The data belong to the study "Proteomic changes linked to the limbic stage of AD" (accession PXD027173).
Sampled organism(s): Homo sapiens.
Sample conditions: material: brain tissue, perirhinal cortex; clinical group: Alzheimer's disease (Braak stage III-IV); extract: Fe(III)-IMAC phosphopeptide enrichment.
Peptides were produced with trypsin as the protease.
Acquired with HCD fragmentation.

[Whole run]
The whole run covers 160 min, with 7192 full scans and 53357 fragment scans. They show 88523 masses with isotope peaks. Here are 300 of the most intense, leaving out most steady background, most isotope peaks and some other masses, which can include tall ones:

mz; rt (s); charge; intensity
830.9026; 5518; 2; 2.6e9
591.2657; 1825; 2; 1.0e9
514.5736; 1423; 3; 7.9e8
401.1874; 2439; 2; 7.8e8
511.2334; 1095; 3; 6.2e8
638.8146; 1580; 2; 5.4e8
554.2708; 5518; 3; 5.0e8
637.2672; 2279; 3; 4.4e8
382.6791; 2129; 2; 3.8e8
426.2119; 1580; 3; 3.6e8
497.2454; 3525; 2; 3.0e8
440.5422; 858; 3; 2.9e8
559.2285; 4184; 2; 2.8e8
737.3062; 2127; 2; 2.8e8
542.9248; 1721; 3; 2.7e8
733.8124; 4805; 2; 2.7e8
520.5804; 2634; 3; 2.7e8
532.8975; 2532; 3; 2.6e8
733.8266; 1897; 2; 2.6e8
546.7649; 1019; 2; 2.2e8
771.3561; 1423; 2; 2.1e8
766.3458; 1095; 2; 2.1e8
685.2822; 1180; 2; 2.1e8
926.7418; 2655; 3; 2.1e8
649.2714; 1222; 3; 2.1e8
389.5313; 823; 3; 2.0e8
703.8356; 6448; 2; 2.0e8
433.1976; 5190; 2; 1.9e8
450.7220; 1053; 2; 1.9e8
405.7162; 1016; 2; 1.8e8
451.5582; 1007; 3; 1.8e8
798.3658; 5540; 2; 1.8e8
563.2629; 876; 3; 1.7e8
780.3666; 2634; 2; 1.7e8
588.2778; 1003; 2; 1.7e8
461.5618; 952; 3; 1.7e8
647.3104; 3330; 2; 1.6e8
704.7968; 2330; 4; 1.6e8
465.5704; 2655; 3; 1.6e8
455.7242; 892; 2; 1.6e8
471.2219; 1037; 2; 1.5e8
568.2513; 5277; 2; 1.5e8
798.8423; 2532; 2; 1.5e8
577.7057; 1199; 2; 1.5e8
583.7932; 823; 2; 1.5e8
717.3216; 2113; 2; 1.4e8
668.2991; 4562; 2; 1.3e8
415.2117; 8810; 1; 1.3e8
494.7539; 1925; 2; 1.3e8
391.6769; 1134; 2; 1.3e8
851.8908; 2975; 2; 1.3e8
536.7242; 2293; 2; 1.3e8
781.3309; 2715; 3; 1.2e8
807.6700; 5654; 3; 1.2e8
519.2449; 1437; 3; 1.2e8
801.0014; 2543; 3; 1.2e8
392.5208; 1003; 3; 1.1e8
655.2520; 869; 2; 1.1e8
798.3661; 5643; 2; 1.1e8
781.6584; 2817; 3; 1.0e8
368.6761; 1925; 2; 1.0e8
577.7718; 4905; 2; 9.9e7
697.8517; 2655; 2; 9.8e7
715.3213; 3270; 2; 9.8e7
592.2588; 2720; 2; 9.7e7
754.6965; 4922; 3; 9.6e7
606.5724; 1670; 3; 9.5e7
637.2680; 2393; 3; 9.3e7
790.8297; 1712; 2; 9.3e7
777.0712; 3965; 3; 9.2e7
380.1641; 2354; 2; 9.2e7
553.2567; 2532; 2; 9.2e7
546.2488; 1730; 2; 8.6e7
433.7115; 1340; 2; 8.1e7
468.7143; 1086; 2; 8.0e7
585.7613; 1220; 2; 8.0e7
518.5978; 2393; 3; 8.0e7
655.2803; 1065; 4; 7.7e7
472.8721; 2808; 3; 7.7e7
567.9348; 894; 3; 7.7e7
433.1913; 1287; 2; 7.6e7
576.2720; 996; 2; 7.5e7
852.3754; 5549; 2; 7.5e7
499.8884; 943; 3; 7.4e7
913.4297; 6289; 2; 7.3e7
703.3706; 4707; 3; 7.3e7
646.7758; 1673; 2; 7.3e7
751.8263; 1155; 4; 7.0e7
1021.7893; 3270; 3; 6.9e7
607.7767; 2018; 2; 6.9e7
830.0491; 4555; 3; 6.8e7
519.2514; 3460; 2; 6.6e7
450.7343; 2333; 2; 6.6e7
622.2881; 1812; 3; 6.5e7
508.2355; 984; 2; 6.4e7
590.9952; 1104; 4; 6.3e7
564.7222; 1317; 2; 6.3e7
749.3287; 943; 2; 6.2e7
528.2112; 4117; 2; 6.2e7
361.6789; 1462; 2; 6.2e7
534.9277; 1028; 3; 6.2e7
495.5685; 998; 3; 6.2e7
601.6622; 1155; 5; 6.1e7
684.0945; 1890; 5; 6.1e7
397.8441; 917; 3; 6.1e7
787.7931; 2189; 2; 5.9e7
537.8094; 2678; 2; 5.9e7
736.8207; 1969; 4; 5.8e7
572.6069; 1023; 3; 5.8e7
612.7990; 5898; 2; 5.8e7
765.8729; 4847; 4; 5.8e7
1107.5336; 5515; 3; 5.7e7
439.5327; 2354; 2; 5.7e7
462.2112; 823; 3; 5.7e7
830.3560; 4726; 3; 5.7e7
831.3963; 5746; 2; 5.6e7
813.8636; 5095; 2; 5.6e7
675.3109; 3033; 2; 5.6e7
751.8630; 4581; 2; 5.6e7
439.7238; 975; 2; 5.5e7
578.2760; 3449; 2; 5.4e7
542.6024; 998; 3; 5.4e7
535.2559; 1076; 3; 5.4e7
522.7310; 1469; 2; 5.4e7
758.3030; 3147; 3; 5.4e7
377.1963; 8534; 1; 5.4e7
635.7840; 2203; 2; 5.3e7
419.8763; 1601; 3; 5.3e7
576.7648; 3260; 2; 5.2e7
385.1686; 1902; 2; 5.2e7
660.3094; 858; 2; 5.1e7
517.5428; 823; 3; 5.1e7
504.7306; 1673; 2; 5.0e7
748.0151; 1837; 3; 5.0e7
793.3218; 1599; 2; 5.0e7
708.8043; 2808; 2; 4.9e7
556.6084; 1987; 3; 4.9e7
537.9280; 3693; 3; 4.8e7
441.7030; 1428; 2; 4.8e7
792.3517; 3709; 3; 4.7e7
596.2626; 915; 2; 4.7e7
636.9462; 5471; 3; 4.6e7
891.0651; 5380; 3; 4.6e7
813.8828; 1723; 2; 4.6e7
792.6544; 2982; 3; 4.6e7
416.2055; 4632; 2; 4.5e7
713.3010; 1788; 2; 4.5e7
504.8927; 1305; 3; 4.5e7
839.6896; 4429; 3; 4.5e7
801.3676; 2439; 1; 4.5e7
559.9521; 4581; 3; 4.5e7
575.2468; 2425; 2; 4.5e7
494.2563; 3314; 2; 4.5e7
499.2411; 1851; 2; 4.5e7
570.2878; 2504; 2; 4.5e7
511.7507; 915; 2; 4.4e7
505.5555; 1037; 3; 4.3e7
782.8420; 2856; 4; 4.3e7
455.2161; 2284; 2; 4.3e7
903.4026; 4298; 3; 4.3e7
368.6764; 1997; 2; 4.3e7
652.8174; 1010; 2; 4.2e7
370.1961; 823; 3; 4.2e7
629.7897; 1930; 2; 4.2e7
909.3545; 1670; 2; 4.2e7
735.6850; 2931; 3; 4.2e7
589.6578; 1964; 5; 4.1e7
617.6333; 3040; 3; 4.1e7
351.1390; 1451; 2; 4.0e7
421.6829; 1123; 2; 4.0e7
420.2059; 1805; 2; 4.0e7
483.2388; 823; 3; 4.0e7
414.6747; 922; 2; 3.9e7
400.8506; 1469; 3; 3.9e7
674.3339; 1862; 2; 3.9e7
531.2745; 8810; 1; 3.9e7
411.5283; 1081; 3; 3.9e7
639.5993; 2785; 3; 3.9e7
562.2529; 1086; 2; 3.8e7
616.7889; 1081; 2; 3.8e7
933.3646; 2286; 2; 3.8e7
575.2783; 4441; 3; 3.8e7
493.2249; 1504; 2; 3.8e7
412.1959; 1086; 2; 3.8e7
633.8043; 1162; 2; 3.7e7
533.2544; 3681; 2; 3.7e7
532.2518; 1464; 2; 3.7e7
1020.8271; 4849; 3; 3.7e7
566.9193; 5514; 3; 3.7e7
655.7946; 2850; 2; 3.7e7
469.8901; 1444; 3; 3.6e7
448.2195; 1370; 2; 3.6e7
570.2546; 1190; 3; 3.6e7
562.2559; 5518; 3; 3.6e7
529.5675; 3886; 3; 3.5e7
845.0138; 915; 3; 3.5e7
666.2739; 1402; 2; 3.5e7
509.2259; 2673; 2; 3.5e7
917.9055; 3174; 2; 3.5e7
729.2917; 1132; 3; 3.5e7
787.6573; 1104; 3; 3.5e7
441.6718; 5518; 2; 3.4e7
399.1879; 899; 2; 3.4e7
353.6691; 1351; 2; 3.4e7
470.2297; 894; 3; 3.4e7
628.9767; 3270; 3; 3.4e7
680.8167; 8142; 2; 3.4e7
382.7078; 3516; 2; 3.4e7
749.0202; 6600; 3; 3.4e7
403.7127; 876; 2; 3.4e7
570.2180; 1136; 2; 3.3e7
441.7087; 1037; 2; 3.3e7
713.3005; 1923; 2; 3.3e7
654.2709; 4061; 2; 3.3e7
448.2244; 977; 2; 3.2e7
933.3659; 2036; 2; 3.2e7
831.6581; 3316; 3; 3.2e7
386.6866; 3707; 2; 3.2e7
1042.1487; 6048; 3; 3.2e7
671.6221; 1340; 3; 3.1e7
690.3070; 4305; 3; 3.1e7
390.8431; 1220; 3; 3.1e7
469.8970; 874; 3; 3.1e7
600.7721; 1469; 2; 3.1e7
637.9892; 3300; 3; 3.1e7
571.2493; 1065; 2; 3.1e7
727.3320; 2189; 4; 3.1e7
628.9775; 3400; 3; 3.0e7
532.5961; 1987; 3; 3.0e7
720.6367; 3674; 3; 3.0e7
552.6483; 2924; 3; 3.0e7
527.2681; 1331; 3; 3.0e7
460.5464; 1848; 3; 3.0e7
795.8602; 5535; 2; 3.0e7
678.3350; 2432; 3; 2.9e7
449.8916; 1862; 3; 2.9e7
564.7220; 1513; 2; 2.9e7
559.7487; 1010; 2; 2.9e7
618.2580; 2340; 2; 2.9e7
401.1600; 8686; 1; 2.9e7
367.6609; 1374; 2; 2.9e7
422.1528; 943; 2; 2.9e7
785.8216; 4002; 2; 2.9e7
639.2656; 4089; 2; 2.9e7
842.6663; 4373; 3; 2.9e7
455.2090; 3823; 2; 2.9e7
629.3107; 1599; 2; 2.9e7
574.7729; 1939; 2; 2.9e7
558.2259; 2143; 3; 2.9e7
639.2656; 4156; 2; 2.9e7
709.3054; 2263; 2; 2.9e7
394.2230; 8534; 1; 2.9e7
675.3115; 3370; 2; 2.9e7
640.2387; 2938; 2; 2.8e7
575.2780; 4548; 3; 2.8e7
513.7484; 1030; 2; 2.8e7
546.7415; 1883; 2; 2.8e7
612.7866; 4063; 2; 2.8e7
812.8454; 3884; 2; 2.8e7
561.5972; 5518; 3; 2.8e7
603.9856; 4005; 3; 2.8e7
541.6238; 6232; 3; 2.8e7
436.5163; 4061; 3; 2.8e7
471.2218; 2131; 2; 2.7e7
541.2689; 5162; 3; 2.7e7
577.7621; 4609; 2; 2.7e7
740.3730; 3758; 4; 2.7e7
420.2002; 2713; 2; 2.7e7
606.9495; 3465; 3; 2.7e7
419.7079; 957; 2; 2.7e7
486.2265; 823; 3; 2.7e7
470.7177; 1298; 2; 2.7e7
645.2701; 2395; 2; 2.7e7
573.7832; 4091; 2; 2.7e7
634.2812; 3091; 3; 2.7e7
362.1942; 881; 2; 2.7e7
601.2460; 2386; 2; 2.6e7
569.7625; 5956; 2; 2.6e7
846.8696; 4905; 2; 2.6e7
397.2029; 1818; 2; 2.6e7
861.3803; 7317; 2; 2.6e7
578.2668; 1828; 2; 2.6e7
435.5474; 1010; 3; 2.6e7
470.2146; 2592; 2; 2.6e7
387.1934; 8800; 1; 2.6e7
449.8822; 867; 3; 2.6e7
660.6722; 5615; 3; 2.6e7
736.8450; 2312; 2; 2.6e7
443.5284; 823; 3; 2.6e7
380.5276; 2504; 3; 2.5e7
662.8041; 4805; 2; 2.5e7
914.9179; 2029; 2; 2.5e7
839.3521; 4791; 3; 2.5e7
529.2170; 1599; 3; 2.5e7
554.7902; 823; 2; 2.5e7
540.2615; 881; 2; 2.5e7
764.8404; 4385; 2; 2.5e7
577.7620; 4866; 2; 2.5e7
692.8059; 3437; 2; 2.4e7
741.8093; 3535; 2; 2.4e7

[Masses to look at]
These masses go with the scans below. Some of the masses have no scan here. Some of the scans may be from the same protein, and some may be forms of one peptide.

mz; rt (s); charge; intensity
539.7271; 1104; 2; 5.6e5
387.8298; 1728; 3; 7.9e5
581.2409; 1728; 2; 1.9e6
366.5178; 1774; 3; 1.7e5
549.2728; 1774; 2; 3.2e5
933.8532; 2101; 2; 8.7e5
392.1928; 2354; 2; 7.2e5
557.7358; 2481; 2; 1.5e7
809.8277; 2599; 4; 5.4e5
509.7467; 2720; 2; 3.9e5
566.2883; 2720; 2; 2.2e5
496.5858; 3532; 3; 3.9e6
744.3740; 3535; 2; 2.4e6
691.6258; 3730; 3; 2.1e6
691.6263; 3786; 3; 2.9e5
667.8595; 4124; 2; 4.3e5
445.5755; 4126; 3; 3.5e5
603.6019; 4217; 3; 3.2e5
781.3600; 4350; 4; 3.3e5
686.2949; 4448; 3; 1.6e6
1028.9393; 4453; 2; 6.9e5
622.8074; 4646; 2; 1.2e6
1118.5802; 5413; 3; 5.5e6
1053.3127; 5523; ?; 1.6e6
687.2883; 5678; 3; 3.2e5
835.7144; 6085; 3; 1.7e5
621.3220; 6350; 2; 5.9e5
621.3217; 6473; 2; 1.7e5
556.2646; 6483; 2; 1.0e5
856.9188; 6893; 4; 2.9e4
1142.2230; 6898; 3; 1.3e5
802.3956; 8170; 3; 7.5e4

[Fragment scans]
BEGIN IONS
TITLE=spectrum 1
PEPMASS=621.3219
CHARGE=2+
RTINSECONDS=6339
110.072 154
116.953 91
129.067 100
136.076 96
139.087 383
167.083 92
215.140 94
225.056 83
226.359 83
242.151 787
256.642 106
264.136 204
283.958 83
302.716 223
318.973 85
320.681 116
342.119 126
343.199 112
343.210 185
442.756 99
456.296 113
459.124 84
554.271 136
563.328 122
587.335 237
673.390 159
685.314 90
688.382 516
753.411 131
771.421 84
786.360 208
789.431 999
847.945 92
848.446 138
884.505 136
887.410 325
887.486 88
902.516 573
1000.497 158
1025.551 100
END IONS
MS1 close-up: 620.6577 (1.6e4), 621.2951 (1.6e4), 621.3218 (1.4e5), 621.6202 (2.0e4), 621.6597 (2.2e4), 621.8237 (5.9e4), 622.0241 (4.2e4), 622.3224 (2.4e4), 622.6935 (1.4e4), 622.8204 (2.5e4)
Fragment assignments:
342.119	y_2
554.271	y_4
685.314	y_5
786.360	y_6
887.410	y_7
1000.497	y_8
129.067	b_2
242.151	b_3
343.210	y_3-H3PO4
456.296	y_4-H3PO4
587.335	y_5-H3PO4
789.431	y_7-H3PO4
902.516	y_8-H3PO4
215.140	int LT
Call: GAILTTMLVS(ph)R (99%)
Protein: Calcium/calmodulin-dependent protein kinase type II subunit gamma (CAMK2G, Q13555)

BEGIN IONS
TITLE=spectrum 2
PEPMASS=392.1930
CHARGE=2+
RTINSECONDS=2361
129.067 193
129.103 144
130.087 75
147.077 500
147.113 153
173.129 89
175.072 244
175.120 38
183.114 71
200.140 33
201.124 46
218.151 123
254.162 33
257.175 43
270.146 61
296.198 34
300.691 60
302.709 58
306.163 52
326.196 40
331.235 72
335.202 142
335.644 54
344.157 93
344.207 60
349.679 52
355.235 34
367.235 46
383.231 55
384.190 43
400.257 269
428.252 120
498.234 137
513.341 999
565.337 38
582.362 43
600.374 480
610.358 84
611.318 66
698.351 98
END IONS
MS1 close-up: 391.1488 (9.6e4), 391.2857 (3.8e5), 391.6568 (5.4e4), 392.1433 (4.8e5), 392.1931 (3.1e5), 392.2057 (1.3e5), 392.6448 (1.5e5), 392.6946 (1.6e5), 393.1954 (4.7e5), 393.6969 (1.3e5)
Fragment assignments: none
Call: unknown

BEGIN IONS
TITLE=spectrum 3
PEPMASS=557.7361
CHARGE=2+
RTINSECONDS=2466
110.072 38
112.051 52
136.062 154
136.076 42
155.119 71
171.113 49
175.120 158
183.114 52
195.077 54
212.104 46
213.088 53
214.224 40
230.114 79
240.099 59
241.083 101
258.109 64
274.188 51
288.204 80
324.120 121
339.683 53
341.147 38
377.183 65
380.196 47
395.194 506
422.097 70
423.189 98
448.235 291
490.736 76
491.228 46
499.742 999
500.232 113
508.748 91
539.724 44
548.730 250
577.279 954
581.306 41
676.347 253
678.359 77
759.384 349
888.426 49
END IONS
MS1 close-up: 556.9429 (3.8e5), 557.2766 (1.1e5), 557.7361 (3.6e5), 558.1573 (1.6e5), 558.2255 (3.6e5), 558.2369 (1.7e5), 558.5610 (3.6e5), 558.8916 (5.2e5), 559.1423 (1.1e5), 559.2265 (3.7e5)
Fragment assignments:
175.120	y_1
288.204	y_2
448.235	y_3
577.279	y_4
676.347	y_5
258.109	b_2
759.384	y_6-H3PO4
380.196	y_6-H3PO4++
888.426	y_7-H3PO4
240.099	b_2-H2O
241.083	b_2-NH3
341.147	b_3-H3PO4
422.097	b_3-NH3
230.114	a_2
508.748	precursor-H3PO4++
548.730	precursor-H2O++
Call: QET(ph)VEC(cam)LR (99%)
Protein: Calcium/calmodulin-dependent protein kinase type II subunit gamma (CAMK2G, Q13555)

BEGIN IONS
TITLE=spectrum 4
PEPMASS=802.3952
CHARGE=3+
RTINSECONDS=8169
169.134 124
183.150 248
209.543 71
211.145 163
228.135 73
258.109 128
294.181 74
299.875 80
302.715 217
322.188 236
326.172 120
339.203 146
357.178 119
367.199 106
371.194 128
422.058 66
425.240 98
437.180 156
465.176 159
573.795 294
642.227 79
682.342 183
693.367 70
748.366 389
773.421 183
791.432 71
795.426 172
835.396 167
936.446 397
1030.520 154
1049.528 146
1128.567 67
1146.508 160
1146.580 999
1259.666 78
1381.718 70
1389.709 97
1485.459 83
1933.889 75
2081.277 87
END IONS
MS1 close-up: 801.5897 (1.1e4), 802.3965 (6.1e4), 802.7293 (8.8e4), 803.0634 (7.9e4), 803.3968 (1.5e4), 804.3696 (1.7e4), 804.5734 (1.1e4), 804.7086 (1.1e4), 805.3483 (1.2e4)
Fragment assignments:
322.188	y_2
748.366	y_6
835.396	y_7
936.446	y_8
1049.528	y_9
1146.580	y_10
573.795	y_10++
1259.666	y_11
465.176	b_4
1146.508	b_10
1128.567	y_10-H2O
367.199	b_4-H3PO4
791.432	b_8-H3PO4
437.180	a_4
183.150	int LP-CO
211.145	int LP
228.135	int VQ
258.109	int QE
294.181	int PVP
326.172	int VPE
357.178	int VQE
371.194	int QEL
425.240	int VPEV
682.342	int PEVVQE
Call: ST(ph)PVPEVVQELPLTSPVDDFR (60%) / S(ph)TPVPEVVQELPLTSPVDDFR (30%)
Protein: Occludin (OCLN, Q16625)

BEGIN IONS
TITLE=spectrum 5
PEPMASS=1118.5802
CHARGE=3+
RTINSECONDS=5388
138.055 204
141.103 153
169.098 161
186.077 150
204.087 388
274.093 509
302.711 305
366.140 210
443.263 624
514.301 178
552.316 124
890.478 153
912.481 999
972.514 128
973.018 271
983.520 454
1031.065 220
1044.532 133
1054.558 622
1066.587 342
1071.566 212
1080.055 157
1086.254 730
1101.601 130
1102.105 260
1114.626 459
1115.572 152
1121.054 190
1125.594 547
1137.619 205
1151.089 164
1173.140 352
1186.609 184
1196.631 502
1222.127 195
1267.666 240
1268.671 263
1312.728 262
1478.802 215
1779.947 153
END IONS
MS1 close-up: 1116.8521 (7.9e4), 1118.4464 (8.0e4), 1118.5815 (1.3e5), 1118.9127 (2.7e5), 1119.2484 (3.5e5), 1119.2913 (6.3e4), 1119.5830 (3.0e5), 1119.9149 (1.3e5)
Fragment assignments: none
Call: none found

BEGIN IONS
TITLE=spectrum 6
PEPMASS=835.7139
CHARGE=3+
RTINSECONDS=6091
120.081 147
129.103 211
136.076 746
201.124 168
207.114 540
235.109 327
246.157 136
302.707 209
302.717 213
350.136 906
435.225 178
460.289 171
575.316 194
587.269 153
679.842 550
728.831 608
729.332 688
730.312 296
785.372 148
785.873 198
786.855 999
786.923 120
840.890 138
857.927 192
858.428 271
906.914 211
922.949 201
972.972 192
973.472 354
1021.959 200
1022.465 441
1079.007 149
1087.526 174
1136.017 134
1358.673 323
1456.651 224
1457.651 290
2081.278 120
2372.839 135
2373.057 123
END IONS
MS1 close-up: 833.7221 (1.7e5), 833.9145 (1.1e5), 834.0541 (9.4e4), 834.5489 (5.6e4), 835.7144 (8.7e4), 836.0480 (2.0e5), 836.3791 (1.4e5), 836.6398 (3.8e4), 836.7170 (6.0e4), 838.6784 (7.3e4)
Fragment assignments:
246.157	y_2
460.289	y_4
575.316	y_5
1456.651	y_12
728.831	y_12++
785.372	y_13++
906.914	y_15++
1021.959	y_17++
1136.017	y_19++
235.109	b_2
350.136	b_3
1358.673	y_12-H3PO4
679.842	y_12-H3PO4++
840.890	y_14-NH3++
857.927	y_15-H3PO4++
972.972	y_17-H3PO4++
207.114	a_2
136.076	immonium Y
729.332	y_12++ iso1
785.873	y_13++ iso1
858.428	y_15-H3PO4++ iso1
973.472	y_17-H3PO4++ iso1
1022.465	y_17++ iso1
1457.651	y_12 iso1
Call: YADLTEDQLPSC(cam)ES(ph)LKDTIAR (75%) / YADLTEDQLPS(ph)C(cam)ESLKDTIAR (15%)
Protein: Phosphoglycerate mutase 1 (PGAM1, P18669)

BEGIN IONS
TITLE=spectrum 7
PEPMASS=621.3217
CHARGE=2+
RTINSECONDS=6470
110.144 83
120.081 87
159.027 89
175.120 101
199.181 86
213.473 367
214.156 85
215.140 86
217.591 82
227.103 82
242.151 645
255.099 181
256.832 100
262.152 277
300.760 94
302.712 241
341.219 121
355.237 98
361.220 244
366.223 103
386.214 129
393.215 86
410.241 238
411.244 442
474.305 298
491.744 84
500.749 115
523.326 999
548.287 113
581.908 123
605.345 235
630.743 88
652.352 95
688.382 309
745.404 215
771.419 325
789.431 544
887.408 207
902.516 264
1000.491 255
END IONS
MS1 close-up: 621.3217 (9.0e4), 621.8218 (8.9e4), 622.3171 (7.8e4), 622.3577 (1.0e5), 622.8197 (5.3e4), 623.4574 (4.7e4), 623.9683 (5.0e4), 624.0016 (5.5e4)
The same precursor as scan 1, but 2 min later. A modification may sit on another residue here, which would move the fragments between the two sites. Recurring here: that scan's b_3, y_7 and y_8.
Fragment assignments:
175.120	y_1
262.152	y_2
361.220	y_3
474.305	y_4
605.345	y_5
887.408	y_7
1000.491	y_8
500.749	y_8++
242.151	b_3
355.237	b_4
688.382	y_6-H3PO4
789.431	y_7-H3PO4
902.516	y_8-H3PO4
491.744	y_8-H2O++
548.287	y_9-H2O++
214.156	a_3
215.140	int LT
Call: GAILTT(ph)MLVSR (95%)
Protein: Calcium/calmodulin-dependent protein kinase type II subunit gamma (CAMK2G, Q13555)

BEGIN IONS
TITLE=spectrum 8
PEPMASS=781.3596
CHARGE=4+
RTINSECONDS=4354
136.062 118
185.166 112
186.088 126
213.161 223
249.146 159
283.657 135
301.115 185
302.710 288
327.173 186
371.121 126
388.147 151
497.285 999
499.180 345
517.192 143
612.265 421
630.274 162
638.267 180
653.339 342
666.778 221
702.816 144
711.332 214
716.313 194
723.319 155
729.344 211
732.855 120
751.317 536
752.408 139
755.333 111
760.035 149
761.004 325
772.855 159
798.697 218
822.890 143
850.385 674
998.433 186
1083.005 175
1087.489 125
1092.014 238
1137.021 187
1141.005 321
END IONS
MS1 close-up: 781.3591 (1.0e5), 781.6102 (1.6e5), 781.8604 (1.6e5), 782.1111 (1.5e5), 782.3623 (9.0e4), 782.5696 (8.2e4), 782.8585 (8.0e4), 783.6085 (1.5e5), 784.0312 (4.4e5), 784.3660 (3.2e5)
Fragment assignments:
497.285	y_4
249.146	y_4++
751.317	y_6
850.385	y_7
998.433	y_18++
1141.005	y_21++
761.004	y_21+++
798.697	y_22+++
517.192	b_5
630.274	b_6
729.344	b_7
1087.489	b_21++
1137.021	b_22++
283.657	y_5-H3PO4++
653.339	y_6-H3PO4
327.173	y_6-H3PO4++
752.408	y_7-H3PO4
1092.014	y_21-H3PO4++
371.121	b_4-H2O
499.180	b_5-H2O
612.265	b_6-H2O
711.332	b_7-H2O
185.166	int LV-CO
186.088	int GQ
213.161	int LV
301.115	int DGQ
388.147	int SDGQ
Call: ESDGQLVLPSTPAHTHSDEDGVVSS(ph)PPQR (85%) / something unlisted (15%)
Protein: Guanine nucleotide exchange protein SMCR8 (SMCR8, Q8TEV9)

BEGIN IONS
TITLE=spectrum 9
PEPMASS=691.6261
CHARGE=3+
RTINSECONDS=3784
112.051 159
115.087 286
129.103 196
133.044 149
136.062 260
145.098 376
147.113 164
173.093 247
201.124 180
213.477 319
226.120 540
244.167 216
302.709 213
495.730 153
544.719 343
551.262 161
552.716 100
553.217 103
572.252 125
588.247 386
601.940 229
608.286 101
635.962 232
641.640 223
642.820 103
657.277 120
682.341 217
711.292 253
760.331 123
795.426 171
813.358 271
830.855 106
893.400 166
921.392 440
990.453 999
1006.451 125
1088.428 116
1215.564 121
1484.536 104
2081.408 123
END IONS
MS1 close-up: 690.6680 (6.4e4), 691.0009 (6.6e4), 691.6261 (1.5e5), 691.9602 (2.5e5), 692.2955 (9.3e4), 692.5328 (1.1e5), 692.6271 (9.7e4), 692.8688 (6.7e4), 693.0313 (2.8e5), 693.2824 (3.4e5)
Fragment assignments:
551.262	y_5
711.292	y_6
1088.428	y_9
544.719	y_9++
657.277	y_11++
173.093	b_2
760.331	b_8
893.400	y_8-H3PO4
990.453	y_9-H3PO4
495.730	y_9-H3PO4++
1215.564	y_11-H3PO4
608.286	y_11-H3PO4++
145.098	a_2
588.247	int PSAGM(ox)Q
133.044	immonium C(cam)
Call: TAPSAGM(ox)QPQPS(ph)LC(cam)SSAMR (90%)
Protein: Calcium/calmodulin-dependent protein kinase type II subunit gamma (CAMK2G, Q13555)

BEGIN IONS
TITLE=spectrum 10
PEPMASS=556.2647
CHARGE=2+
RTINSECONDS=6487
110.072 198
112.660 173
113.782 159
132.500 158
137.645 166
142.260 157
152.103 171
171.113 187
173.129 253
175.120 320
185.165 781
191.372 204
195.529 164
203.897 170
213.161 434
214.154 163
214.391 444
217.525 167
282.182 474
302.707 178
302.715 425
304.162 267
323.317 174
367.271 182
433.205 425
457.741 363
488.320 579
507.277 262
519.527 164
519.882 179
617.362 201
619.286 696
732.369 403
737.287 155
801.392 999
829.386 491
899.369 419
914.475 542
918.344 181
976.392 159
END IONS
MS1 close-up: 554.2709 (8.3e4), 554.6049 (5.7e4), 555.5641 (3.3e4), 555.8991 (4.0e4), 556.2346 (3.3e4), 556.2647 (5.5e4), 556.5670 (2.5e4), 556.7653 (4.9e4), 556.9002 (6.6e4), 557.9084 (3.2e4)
Fragment assignments:
175.120	y_1
304.162	y_2
433.205	y_3
619.286	y_4
732.369	y_5
899.369	y_6
213.161	b_2
801.392	y_6-H3PO4
914.475	y_7-H3PO4
457.741	y_7-H3PO4++
282.182	b_3-H3PO4
185.165	a_2
507.277	precursor-H3PO4++
Call: VLS(ph)IWEER (99%)
Protein: Regulation of nuclear pre-mRNA domain-containing protein 1A (RPRD1A, Q96P16)

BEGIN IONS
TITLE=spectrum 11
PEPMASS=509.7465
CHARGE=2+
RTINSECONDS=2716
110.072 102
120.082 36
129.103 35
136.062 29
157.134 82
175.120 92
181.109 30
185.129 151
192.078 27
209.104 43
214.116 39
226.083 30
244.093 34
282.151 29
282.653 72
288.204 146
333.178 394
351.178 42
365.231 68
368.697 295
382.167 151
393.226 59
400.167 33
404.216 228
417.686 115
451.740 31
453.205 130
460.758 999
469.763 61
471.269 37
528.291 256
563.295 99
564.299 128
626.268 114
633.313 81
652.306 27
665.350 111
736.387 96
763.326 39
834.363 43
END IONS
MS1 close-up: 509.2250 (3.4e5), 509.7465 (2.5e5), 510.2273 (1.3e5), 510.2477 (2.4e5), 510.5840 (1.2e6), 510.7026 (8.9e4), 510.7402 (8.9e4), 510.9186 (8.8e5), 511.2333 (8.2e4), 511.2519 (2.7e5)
Fragment assignments:
175.120	y_1
288.204	y_2
626.268	y_5
763.326	y_6
382.167	y_6++
834.363	y_7
417.686	y_7++
453.205	y_8++
185.129	b_2
393.226	b_4
471.269	y_4-H3PO4
528.291	y_5-H3PO4
665.350	y_6-H3PO4
333.178	y_6-H3PO4++
736.387	y_7-H3PO4
368.697	y_7-H3PO4++
404.216	y_8-H3PO4++
633.313	b_7-H3PO4
157.134	a_2
365.231	a_4
460.758	precursor-H3PO4++
181.109	int AH-CO
209.104	int AH
110.072	immonium H
Call: IAAHGNS(ph)LR (99%)
Protein: Phosphoglycerate mutase 1 (PGAM1, P18669) (or a close relative)

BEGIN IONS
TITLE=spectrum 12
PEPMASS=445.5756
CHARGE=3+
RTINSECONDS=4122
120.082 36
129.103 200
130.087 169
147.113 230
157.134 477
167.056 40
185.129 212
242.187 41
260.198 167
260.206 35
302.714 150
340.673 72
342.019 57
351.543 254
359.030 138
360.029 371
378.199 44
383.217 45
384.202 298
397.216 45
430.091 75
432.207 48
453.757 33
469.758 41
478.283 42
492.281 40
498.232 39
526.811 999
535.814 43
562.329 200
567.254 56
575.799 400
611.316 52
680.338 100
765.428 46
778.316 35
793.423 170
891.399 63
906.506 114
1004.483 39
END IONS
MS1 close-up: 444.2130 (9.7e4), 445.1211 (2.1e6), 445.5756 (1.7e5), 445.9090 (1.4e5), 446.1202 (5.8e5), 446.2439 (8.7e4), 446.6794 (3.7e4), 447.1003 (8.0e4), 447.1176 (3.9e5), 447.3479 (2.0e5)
Fragment assignments:
147.113	y_1
260.198	y_2
469.758	y_7++
575.799	y_9++
384.202	y_9+++
611.316	y_10++
185.129	b_2
129.103	y_1-H2O
130.087	y_1-NH3
242.187	y_2-H2O
478.283	y_8-H3PO4++
526.811	y_9-H3PO4++
562.329	y_10-H3PO4++
157.134	a_2
498.232	int PDRE
778.316	int PDRES(ph)L
Call: LAPDRES(ph)LLLK (99%)
Protein: Rho GTPase-activating protein 5 (ARHGAP5, Q13017)

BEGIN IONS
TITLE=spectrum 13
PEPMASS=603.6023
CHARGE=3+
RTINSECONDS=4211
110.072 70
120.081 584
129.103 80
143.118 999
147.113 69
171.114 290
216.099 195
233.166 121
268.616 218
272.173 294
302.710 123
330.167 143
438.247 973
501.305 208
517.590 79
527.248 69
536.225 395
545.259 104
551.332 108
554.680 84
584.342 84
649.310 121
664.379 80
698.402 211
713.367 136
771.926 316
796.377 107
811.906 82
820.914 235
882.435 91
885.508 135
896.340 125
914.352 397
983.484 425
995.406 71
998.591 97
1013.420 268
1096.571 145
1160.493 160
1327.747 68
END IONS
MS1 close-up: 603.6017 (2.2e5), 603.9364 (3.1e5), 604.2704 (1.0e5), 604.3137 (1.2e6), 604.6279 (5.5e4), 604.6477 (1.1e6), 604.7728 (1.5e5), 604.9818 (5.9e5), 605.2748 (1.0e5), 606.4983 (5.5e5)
Fragment assignments:
272.173	y_2
536.225	y_4
268.616	y_4++
649.310	y_5
796.377	y_6
914.352	b_8
1013.420	b_9
1160.493	b_10
438.247	y_4-H3PO4
551.332	y_5-H3PO4
698.402	y_6-H3PO4
896.340	b_8-H2O
995.406	b_9-H2O
216.099	int QS
110.072	immonium H
120.081	immonium F
Call: ESTHQSEDVFLPS(ph)PR (90%)
Protein: Rho GTPase-activating protein 5 (ARHGAP5, Q13017)

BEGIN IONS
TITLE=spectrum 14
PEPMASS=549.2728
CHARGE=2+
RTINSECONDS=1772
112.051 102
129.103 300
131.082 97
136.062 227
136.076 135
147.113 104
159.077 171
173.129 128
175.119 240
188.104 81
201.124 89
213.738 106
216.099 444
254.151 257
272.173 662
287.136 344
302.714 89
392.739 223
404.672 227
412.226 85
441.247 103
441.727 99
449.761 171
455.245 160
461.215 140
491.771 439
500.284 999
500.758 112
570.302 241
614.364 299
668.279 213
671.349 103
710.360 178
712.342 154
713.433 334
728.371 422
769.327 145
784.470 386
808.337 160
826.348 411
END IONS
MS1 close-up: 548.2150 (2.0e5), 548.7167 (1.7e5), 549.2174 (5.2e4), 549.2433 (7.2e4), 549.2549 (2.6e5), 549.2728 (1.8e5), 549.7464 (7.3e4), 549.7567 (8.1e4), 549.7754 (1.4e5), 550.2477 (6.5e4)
Fragment assignments:
175.119	y_1
712.342	y_5
441.727	y_7++
216.099	b_2
287.136	b_3
614.364	y_5-H3PO4
713.433	y_6-H3PO4
784.470	y_7-H3PO4
392.739	y_7-H3PO4++
449.761	y_8-H3PO4++
188.104	a_2
500.284	precursor-H3PO4++
Call: TNAVS(ph)EIKR (99%)
Protein: Drebrin-like protein (DBNL, Q9UJU6)

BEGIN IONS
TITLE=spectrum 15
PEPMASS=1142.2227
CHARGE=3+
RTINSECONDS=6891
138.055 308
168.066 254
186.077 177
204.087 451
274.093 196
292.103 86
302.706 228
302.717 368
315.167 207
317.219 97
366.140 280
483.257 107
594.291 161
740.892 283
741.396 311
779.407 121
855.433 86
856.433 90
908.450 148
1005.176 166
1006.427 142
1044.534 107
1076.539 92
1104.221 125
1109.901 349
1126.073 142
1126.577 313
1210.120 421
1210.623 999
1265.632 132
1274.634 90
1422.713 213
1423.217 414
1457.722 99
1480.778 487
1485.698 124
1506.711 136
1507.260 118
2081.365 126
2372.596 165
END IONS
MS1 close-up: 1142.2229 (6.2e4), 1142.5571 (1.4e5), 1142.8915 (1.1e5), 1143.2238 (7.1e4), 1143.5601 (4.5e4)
Fragment assignments:
317.219	y_3
855.433	y_8
1480.778	y_14
740.892	y_14++
1126.073	y_21++
1210.120	y_23++
1274.634	y_24++
1422.713	y_27++
315.167	b_3
1006.427	b_9
1265.632	y_24-H2O++
483.257	b_5-H3PO4
779.407	b_8-H3PO4
908.450	b_9-H3PO4
1076.539	b_11-H3PO4
594.291	int PAQEPA
741.396	y_14++ iso1
856.433	y_8 iso1
1126.577	y_21++ iso1
1210.623	y_23++ iso1
1423.217	y_27++ iso1
Call: NSLVS(ph)PAQEPAPLQTAMEPQTTVVHNATDGIK (90%)
Protein: Calcium/calmodulin-dependent protein kinase type II subunit gamma (CAMK2G, Q13555)

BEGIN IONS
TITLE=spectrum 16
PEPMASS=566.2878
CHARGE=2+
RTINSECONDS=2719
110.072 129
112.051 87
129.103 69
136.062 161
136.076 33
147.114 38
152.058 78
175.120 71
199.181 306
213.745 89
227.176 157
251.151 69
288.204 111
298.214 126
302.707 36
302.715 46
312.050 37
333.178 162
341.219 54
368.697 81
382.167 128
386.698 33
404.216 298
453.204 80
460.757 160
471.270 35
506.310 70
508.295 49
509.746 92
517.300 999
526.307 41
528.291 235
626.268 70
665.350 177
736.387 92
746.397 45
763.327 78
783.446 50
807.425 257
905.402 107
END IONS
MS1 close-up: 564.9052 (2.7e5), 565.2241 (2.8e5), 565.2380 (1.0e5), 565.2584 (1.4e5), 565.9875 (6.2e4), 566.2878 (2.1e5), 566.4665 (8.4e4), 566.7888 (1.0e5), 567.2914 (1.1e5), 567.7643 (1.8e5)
Compared with scan 11, the neutral mass is about 113.08 Da heavier. The two peak together, so the shorter may have broken off the longer in the ion source. Recurring here: that scan's y_1, y_2, y_5, y_6, y_6++ and y_8++. Moved by the same mass: scan 11's b_2 to 298.214 (b_3 here), b_4 to 506.310 (b_5 here).
Fragment assignments:
175.120	y_1
288.204	y_2
626.268	y_5
763.327	y_6
382.167	y_6++
905.402	y_8
453.204	y_8++
509.746	y_9++
227.176	b_2
298.214	b_3
506.310	b_5
471.270	y_4-H3PO4
528.291	y_5-H3PO4
665.350	y_6-H3PO4
333.178	y_6-H3PO4++
736.387	y_7-H3PO4
368.697	y_7-H3PO4++
807.425	y_8-H3PO4
404.216	y_8-H3PO4++
460.757	y_9-H3PO4++
746.397	b_8-H3PO4
199.181	a_2
517.300	precursor-H3PO4++
110.072	immonium H
Call: LIAAHGNS(ph)LR (99%)
Protein: Phosphoglycerate mutase 1 (PGAM1, P18669) (or a close relative)

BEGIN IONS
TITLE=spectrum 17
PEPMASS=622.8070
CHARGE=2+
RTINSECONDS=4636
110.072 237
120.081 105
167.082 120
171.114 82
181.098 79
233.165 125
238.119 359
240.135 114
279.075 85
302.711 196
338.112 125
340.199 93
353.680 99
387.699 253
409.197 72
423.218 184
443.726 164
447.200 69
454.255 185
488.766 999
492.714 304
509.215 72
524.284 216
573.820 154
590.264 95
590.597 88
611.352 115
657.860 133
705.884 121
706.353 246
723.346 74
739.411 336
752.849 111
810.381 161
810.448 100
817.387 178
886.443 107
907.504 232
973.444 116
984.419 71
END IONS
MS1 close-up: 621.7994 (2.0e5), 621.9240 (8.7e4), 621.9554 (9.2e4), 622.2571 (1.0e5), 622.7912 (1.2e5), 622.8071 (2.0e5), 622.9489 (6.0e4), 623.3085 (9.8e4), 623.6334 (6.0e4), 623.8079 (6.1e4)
Fragment assignments:
340.199	y_3
611.352	y_6
739.411	y_8
810.448	y_9
907.504	y_10
454.255	y_10++
171.114	b_2
338.112	b_3
488.766	y_11-H3PO4++
524.284	y_12-H3PO4++
240.135	b_3-H3PO4
573.820	precursor-H3PO4++
110.072	immonium H
Call: VAS(ph)PAGAGTLHAL (99%)
Protein: Guanine nucleotide exchange protein SMCR8 (SMCR8, Q8TEV9)

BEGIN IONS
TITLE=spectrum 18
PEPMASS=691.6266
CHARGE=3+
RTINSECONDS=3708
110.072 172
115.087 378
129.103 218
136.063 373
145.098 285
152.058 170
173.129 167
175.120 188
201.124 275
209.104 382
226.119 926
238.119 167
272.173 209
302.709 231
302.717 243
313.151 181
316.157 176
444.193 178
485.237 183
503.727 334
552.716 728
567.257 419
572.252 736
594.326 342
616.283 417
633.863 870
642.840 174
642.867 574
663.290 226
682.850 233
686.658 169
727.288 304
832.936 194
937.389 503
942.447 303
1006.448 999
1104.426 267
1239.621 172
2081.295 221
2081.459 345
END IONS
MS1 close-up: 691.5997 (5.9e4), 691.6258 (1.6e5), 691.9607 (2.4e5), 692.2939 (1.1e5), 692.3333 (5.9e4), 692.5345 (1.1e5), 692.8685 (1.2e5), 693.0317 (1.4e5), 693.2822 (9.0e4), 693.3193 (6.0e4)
Fragment assignments:
175.120	y_1
567.257	y_5
727.288	y_6
1104.426	y_9
552.716	y_9++
485.237	b_6
616.283	b_7
663.290	y_6-CH4SO
1006.448	y_9-H3PO4
503.727	y_9-H3PO4++
145.098	a_2
313.151	int PSAG
444.193	int PSAGM
572.252	int PSAGMQ
Call: TAPSAGMQPQPS(ph)LC(cam)SSAM(ox)R (90%)
Protein: Calcium/calmodulin-dependent protein kinase type II subunit gamma (CAMK2G, Q13555)

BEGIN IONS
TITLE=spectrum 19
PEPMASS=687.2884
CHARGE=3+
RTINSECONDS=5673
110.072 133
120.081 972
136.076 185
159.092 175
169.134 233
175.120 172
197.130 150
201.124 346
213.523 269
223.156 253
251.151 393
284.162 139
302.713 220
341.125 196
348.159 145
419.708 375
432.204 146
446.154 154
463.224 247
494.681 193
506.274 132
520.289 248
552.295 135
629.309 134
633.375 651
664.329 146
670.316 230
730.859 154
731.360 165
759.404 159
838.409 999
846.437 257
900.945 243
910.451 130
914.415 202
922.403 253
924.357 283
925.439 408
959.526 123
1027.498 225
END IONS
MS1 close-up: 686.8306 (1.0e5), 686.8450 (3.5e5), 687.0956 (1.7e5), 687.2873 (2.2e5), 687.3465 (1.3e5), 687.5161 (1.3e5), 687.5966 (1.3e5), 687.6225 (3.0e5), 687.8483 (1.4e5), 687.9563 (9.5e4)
Fragment assignments:
670.316	y_6
838.409	y_8
419.708	y_8++
925.439	y_9
463.224	y_9++
201.124	y_2-NH3
924.357	b_8-H3PO4
110.072	immonium H
120.081	immonium F
136.076	immonium Y
159.092	immonium W
Call: FS(ph)GWYDADLSPAGHEEAK (50%) / FSGWY(ph)DADLSPAGHEEAK (5%) / something unlisted (45%)
Protein: Phosphoglycerate mutase 1 (PGAM1, P18669), if the peptide is right

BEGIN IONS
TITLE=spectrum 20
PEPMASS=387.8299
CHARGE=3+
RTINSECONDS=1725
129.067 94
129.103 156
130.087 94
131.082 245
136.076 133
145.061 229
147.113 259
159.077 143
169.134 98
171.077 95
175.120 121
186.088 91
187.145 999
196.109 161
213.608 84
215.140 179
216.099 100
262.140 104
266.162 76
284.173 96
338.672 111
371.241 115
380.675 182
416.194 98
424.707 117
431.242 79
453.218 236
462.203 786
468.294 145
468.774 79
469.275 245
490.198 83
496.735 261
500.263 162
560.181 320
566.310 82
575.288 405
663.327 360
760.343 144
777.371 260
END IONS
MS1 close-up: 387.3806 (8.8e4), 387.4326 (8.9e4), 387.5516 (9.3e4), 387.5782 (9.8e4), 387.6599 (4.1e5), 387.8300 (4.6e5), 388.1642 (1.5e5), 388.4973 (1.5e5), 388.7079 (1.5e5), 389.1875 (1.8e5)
Fragment assignments:
147.113	y_1
284.173	y_2
431.242	y_3
159.077	b_2
216.099	b_3
129.103	y_1-H2O
130.087	y_1-NH3
266.162	y_2-H2O
500.263	y_4-H3PO4
663.327	y_5-H3PO4
777.371	y_6-H3PO4
424.707	y_7-H3PO4++
453.218	y_8-H3PO4++
496.735	y_9-H3PO4++
131.082	a_2
136.076	immonium Y
Call: ASGANYS(ph)FHK (99%)
Protein: Drebrin-like protein (DBNL, Q9UJU6)

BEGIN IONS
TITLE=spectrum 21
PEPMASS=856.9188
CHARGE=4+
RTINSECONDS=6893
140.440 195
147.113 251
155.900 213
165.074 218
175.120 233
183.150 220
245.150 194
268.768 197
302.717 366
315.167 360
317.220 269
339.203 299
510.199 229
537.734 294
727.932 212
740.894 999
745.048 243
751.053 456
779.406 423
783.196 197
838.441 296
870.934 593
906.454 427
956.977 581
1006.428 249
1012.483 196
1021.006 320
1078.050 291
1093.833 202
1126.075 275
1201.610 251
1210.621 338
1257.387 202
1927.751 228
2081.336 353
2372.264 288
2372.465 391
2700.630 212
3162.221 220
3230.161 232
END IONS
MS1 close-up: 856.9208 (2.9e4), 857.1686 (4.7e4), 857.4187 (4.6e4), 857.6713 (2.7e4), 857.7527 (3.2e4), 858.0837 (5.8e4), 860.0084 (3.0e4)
Same neutral mass as scan 15, at another charge and at about the same time. Shared peaks include that scan's b_3, b_9, y_3, y_14++ and y_21++.
Fragment assignments:
147.113	y_1
317.220	y_3
740.894	y_14++
870.934	y_16++
906.454	y_17++
956.977	y_18++
1021.006	y_19++
1126.075	y_21++
751.053	y_21+++
315.167	b_3
1006.428	b_9
1201.610	y_23-NH3++
779.406	b_8-H3PO4
339.203	int PLQ
Call: NSLVS(ph)PAQEPAPLQTAMEPQTTVVHNATDGIK (90%)
Protein: Calcium/calmodulin-dependent protein kinase type II subunit gamma (CAMK2G, Q13555)

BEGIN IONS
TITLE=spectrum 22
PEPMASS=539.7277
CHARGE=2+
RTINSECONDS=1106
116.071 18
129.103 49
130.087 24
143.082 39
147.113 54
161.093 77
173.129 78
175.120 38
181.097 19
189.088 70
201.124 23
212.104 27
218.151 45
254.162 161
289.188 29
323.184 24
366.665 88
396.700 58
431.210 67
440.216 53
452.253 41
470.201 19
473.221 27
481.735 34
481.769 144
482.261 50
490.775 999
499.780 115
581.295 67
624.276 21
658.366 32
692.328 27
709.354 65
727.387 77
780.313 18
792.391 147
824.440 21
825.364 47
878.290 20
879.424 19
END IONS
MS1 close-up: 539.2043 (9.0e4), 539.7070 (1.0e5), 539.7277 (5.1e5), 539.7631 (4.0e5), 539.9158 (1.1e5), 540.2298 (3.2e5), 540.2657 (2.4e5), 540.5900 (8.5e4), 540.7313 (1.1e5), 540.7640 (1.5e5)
Fragment assignments:
147.113	y_1
218.151	y_2
289.188	y_3
452.253	y_4
581.295	y_5
709.354	y_6
189.088	b_2
129.103	y_1-H2O
130.087	y_1-NH3
201.124	y_2-NH3
692.328	y_6-NH3
792.391	y_7-H3PO4
396.700	y_7-H3PO4++
879.424	y_8-H3PO4
440.216	y_8-H3PO4++
161.093	a_2
Call: TST(ph)QEYAAK (99%)
Protein: Calcium/calmodulin-dependent protein kinase type II subunit gamma (CAMK2G, Q13555)

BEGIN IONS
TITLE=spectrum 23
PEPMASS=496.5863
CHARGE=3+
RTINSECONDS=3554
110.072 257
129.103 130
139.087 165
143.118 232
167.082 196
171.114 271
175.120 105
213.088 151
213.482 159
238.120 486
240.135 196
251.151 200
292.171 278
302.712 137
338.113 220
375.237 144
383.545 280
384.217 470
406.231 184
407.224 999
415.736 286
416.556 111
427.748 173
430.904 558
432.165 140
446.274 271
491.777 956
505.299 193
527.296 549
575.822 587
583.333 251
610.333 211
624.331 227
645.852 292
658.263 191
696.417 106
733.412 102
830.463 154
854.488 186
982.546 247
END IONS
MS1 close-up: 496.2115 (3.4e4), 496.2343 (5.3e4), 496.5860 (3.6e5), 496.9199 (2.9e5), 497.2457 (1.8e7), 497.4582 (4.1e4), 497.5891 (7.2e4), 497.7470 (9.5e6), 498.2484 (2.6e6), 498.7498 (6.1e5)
Compared with scan 17, this peptide measures about 243.14 Da heavier. Recurring here: that scan's b_2 and b_3. Moved by the same mass, divided by the ion's charge: scan 17's y_3 to 583.333 (y_5 here), y_6 to 854.488 (y_8 here), y_8 to 982.546 (y_10 here), y_10++ to 575.822 (y_12++ here).
Fragment assignments:
175.120	y_1
375.237	y_3
446.274	y_4
583.333	y_5
292.171	y_5++
696.417	y_6
854.488	y_8
427.748	y_8++
982.546	y_10
491.777	y_10++
527.296	y_11++
575.822	y_12++
384.217	y_12+++
171.114	b_2
338.113	b_3
610.333	y_13-H3PO4++
645.852	y_14-H3PO4++
240.135	b_3-H3PO4
143.118	a_2
251.151	int LH
110.072	immonium H
Call: VAS(ph)PAGAGTLHALSR (99%)
Protein: Guanine nucleotide exchange protein SMCR8 (SMCR8, Q8TEV9)

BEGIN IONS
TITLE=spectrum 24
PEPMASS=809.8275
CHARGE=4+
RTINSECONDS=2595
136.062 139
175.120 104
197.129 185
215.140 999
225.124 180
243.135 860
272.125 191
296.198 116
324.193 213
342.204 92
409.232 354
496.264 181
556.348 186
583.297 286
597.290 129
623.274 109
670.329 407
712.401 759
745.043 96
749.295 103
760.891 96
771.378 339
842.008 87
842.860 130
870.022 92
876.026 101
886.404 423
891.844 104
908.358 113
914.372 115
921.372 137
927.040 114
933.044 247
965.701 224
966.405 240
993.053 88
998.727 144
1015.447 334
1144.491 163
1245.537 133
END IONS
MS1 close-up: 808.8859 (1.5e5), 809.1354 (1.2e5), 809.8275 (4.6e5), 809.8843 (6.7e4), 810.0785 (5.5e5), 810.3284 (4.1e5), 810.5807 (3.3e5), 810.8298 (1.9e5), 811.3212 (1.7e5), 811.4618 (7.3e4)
Fragment assignments:
175.120	y_1
409.232	y_3
496.264	y_4
583.297	y_5
670.329	y_6
771.378	y_7
886.404	y_8
1015.447	y_9
1144.491	y_10
1245.537	y_11
623.274	y_11++
891.844	y_16++
908.358	y_25+++
965.701	y_27+++
998.727	y_28+++
749.295	y_28++++
243.135	b_2
342.204	b_3
842.860	y_16-H3PO4++
225.124	b_2-H2O
324.193	b_3-H2O
597.290	b_6-H2O
215.140	a_2
272.125	int VGD
Call: ELVGDTGSQEGDHEPS(ph)GSETEEDTSSSPHR (55%) / ELVGDTGSQEGDHEPSGS(ph)ETEEDTSSSPHR (35%)
Protein: Small integral membrane protein 13 (SMIM13, P0DJ93)

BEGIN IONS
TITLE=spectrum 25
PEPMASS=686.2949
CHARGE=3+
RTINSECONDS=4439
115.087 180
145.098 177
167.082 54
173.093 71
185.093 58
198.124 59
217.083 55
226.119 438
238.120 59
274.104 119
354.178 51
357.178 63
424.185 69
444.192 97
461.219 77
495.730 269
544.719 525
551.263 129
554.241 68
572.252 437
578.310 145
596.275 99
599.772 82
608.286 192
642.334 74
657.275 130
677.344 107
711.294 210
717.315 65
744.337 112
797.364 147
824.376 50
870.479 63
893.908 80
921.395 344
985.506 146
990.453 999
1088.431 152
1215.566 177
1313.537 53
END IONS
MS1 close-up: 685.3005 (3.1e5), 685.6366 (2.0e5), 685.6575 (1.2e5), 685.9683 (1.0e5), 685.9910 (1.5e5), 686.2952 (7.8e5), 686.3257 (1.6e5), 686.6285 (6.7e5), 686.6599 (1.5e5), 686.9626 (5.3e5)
Compared with scan 9, this peptide measures about 15.99 Da lighter. The peaks in common include that scan's b_2, y_5, y_6, y_9, y_9++ and y_11++. Moved by the same mass: that scan's b_8 to 744.337.
Fragment assignments:
551.263	y_5
711.294	y_6
824.376	y_7
1088.431	y_9
544.719	y_9++
1313.537	y_11
657.275	y_11++
173.093	b_2
357.178	b_4
744.337	b_8
990.453	y_9-H3PO4
495.730	y_9-H3PO4++
1215.566	y_11-H3PO4
608.286	y_11-H3PO4++
893.908	y_17-H3PO4++
145.098	a_2
167.082	int PS-H2O
185.093	int PS
198.124	int QP-CO
226.119	int QP
354.178	int QPQ
444.192	int PSAGM
572.252	int PSAGMQ
Call: TAPSAGMQPQPS(ph)LC(cam)SSAMR (90%)
Protein: Calcium/calmodulin-dependent protein kinase type II subunit gamma (CAMK2G, Q13555)

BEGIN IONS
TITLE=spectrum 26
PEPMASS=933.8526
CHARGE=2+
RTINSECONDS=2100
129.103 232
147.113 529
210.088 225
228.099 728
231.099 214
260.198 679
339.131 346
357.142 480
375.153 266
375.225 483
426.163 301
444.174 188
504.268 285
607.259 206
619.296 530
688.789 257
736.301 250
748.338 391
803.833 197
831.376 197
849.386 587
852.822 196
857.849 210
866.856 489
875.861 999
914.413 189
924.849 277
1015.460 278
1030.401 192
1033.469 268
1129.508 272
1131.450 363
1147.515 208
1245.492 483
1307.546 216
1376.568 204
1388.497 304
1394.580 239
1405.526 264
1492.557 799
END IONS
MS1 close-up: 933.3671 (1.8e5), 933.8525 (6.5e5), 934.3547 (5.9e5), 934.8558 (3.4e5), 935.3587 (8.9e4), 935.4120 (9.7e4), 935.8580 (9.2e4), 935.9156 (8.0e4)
Fragment assignments:
147.113	y_1
260.198	y_2
375.225	y_3
504.268	y_4
619.296	y_5
748.338	y_6
849.386	y_7
1030.401	y_8
1131.450	y_9
1245.492	y_10
1405.526	y_11
1492.557	y_12
375.153	b_4
129.103	y_1-H2O
831.376	y_7-H2O
1033.469	y_9-H3PO4
1147.515	y_10-H3PO4
1307.546	y_11-H3PO4
1388.497	y_11-NH3
1394.580	y_12-H3PO4
852.822	y_14-H2O++
228.099	b_3-H2O
357.142	b_4-H2O
444.174	b_5-H2O
924.849	precursor-H2O++
231.099	int TE
Call: GSTESC(cam)NTT(ph)TEDEDLK (65%) / GSTESC(cam)NTTT(ph)EDEDLK (25%) / GSTESC(cam)NT(ph)TTEDEDLK (10%)
Protein: Calcium/calmodulin-dependent protein kinase type II subunit gamma (CAMK2G, Q13555)

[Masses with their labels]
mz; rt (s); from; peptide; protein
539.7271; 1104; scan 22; TST(ph)QEYAAK; CAMK2G
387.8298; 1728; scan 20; ASGANYS(ph)FHK; DBNL
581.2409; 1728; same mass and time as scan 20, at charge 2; ASGANYS(ph)FHK; DBNL
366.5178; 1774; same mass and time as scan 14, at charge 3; TNAVS(ph)EIKR; DBNL
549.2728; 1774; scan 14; TNAVS(ph)EIKR; DBNL
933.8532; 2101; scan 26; GSTESC(cam)NTT(ph)TEDEDLK (site uncertain); CAMK2G
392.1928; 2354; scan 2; unassigned; -
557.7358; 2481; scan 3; QET(ph)VEC(cam)LR; CAMK2G
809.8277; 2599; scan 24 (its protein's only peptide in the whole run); ELVGDTGSQEGDHEPS(ph)GSETEEDTSSSPHR (site uncertain); SMIM13 (rests on one peptide)
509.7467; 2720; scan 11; IAAHGNS(ph)LR; PGAM1 (or a close relative)
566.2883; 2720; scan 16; LIAAHGNS(ph)LR; PGAM1 (or a close relative)
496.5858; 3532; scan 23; VAS(ph)PAGAGTLHALSR; SMCR8
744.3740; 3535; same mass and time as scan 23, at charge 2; VAS(ph)PAGAGTLHALSR; SMCR8
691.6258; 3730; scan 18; TAPSAGMQPQPS(ph)LC(cam)SSAM(ox)R; CAMK2G
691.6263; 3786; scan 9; TAPSAGM(ox)QPQPS(ph)LC(cam)SSAMR; CAMK2G
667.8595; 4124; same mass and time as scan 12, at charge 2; LAPDRES(ph)LLLK; ARHGAP5
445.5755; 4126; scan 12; LAPDRES(ph)LLLK; ARHGAP5
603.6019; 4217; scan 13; ESTHQSEDVFLPS(ph)PR; ARHGAP5
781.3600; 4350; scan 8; ESDGQLVLPSTPAHTHSDEDGVVSS(ph)PPQR; SMCR8
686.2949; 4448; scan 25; TAPSAGMQPQPS(ph)LC(cam)SSAMR; CAMK2G
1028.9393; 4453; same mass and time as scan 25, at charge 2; TAPSAGMQPQPS(ph)LC(cam)SSAMR; CAMK2G
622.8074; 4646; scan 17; VAS(ph)PAGAGTLHAL; SMCR8
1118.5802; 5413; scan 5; unassigned; -
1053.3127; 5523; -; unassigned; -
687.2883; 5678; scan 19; FS(ph)GWYDADLSPAGHEEAK (uncertain); PGAM1, if the peptide is right
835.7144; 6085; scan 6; YADLTEDQLPSC(cam)ES(ph)LKDTIAR (site uncertain); PGAM1
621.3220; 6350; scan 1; GAILTTMLVS(ph)R; CAMK2G
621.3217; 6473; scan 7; GAILTT(ph)MLVSR; CAMK2G
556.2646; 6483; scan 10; VLS(ph)IWEER; RPRD1A
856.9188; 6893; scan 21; NSLVS(ph)PAQEPAPLQTAMEPQTTVVHNATDGIK; CAMK2G
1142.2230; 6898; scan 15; NSLVS(ph)PAQEPAPLQTAMEPQTTVVHNATDGIK; CAMK2G
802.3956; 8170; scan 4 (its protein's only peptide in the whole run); ST(ph)PVPEVVQELPLTSPVDDFR (site uncertain); OCLN (rests on one peptide)

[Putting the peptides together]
- Scans 1, 3, 7, 9, 15, 18, 21, 22, 25 and 26: 6 peptides of Calcium/calmodulin-dependent protein kinase type II subunit gamma (CAMK2G, Q13555). These scans cover residues 35-43, 285-292, 302-312, 348-395 and 408-426 of its 558 residues.
- Scans 6, 11 and 16: 3 peptides of Phosphoglycerate mutase 1 (PGAM1, P18669). These scans cover residues 142-162 and 182-191 of its 254 residues. 2 of the peptides could also come from a close relative. Scan 19 may belong here too.
- Scans 8, 17 and 23: 3 peptides of Guanine nucleotide exchange protein SMCR8 (SMCR8, Q8TEV9). These scans cover residues 590-618 and 788-802 of its 937 residues.
- Scans 12 and 13: 2 peptides of Rho GTPase-activating protein 5 (ARHGAP5, Q13017). These scans cover residues 534-544 and 956-970 of its 1502 residues.
- Scans 14 and 20: 2 peptides of Drebrin-like protein (DBNL, Q9UJU6). These scans cover residues 135-144 and 165-173 of its 430 residues.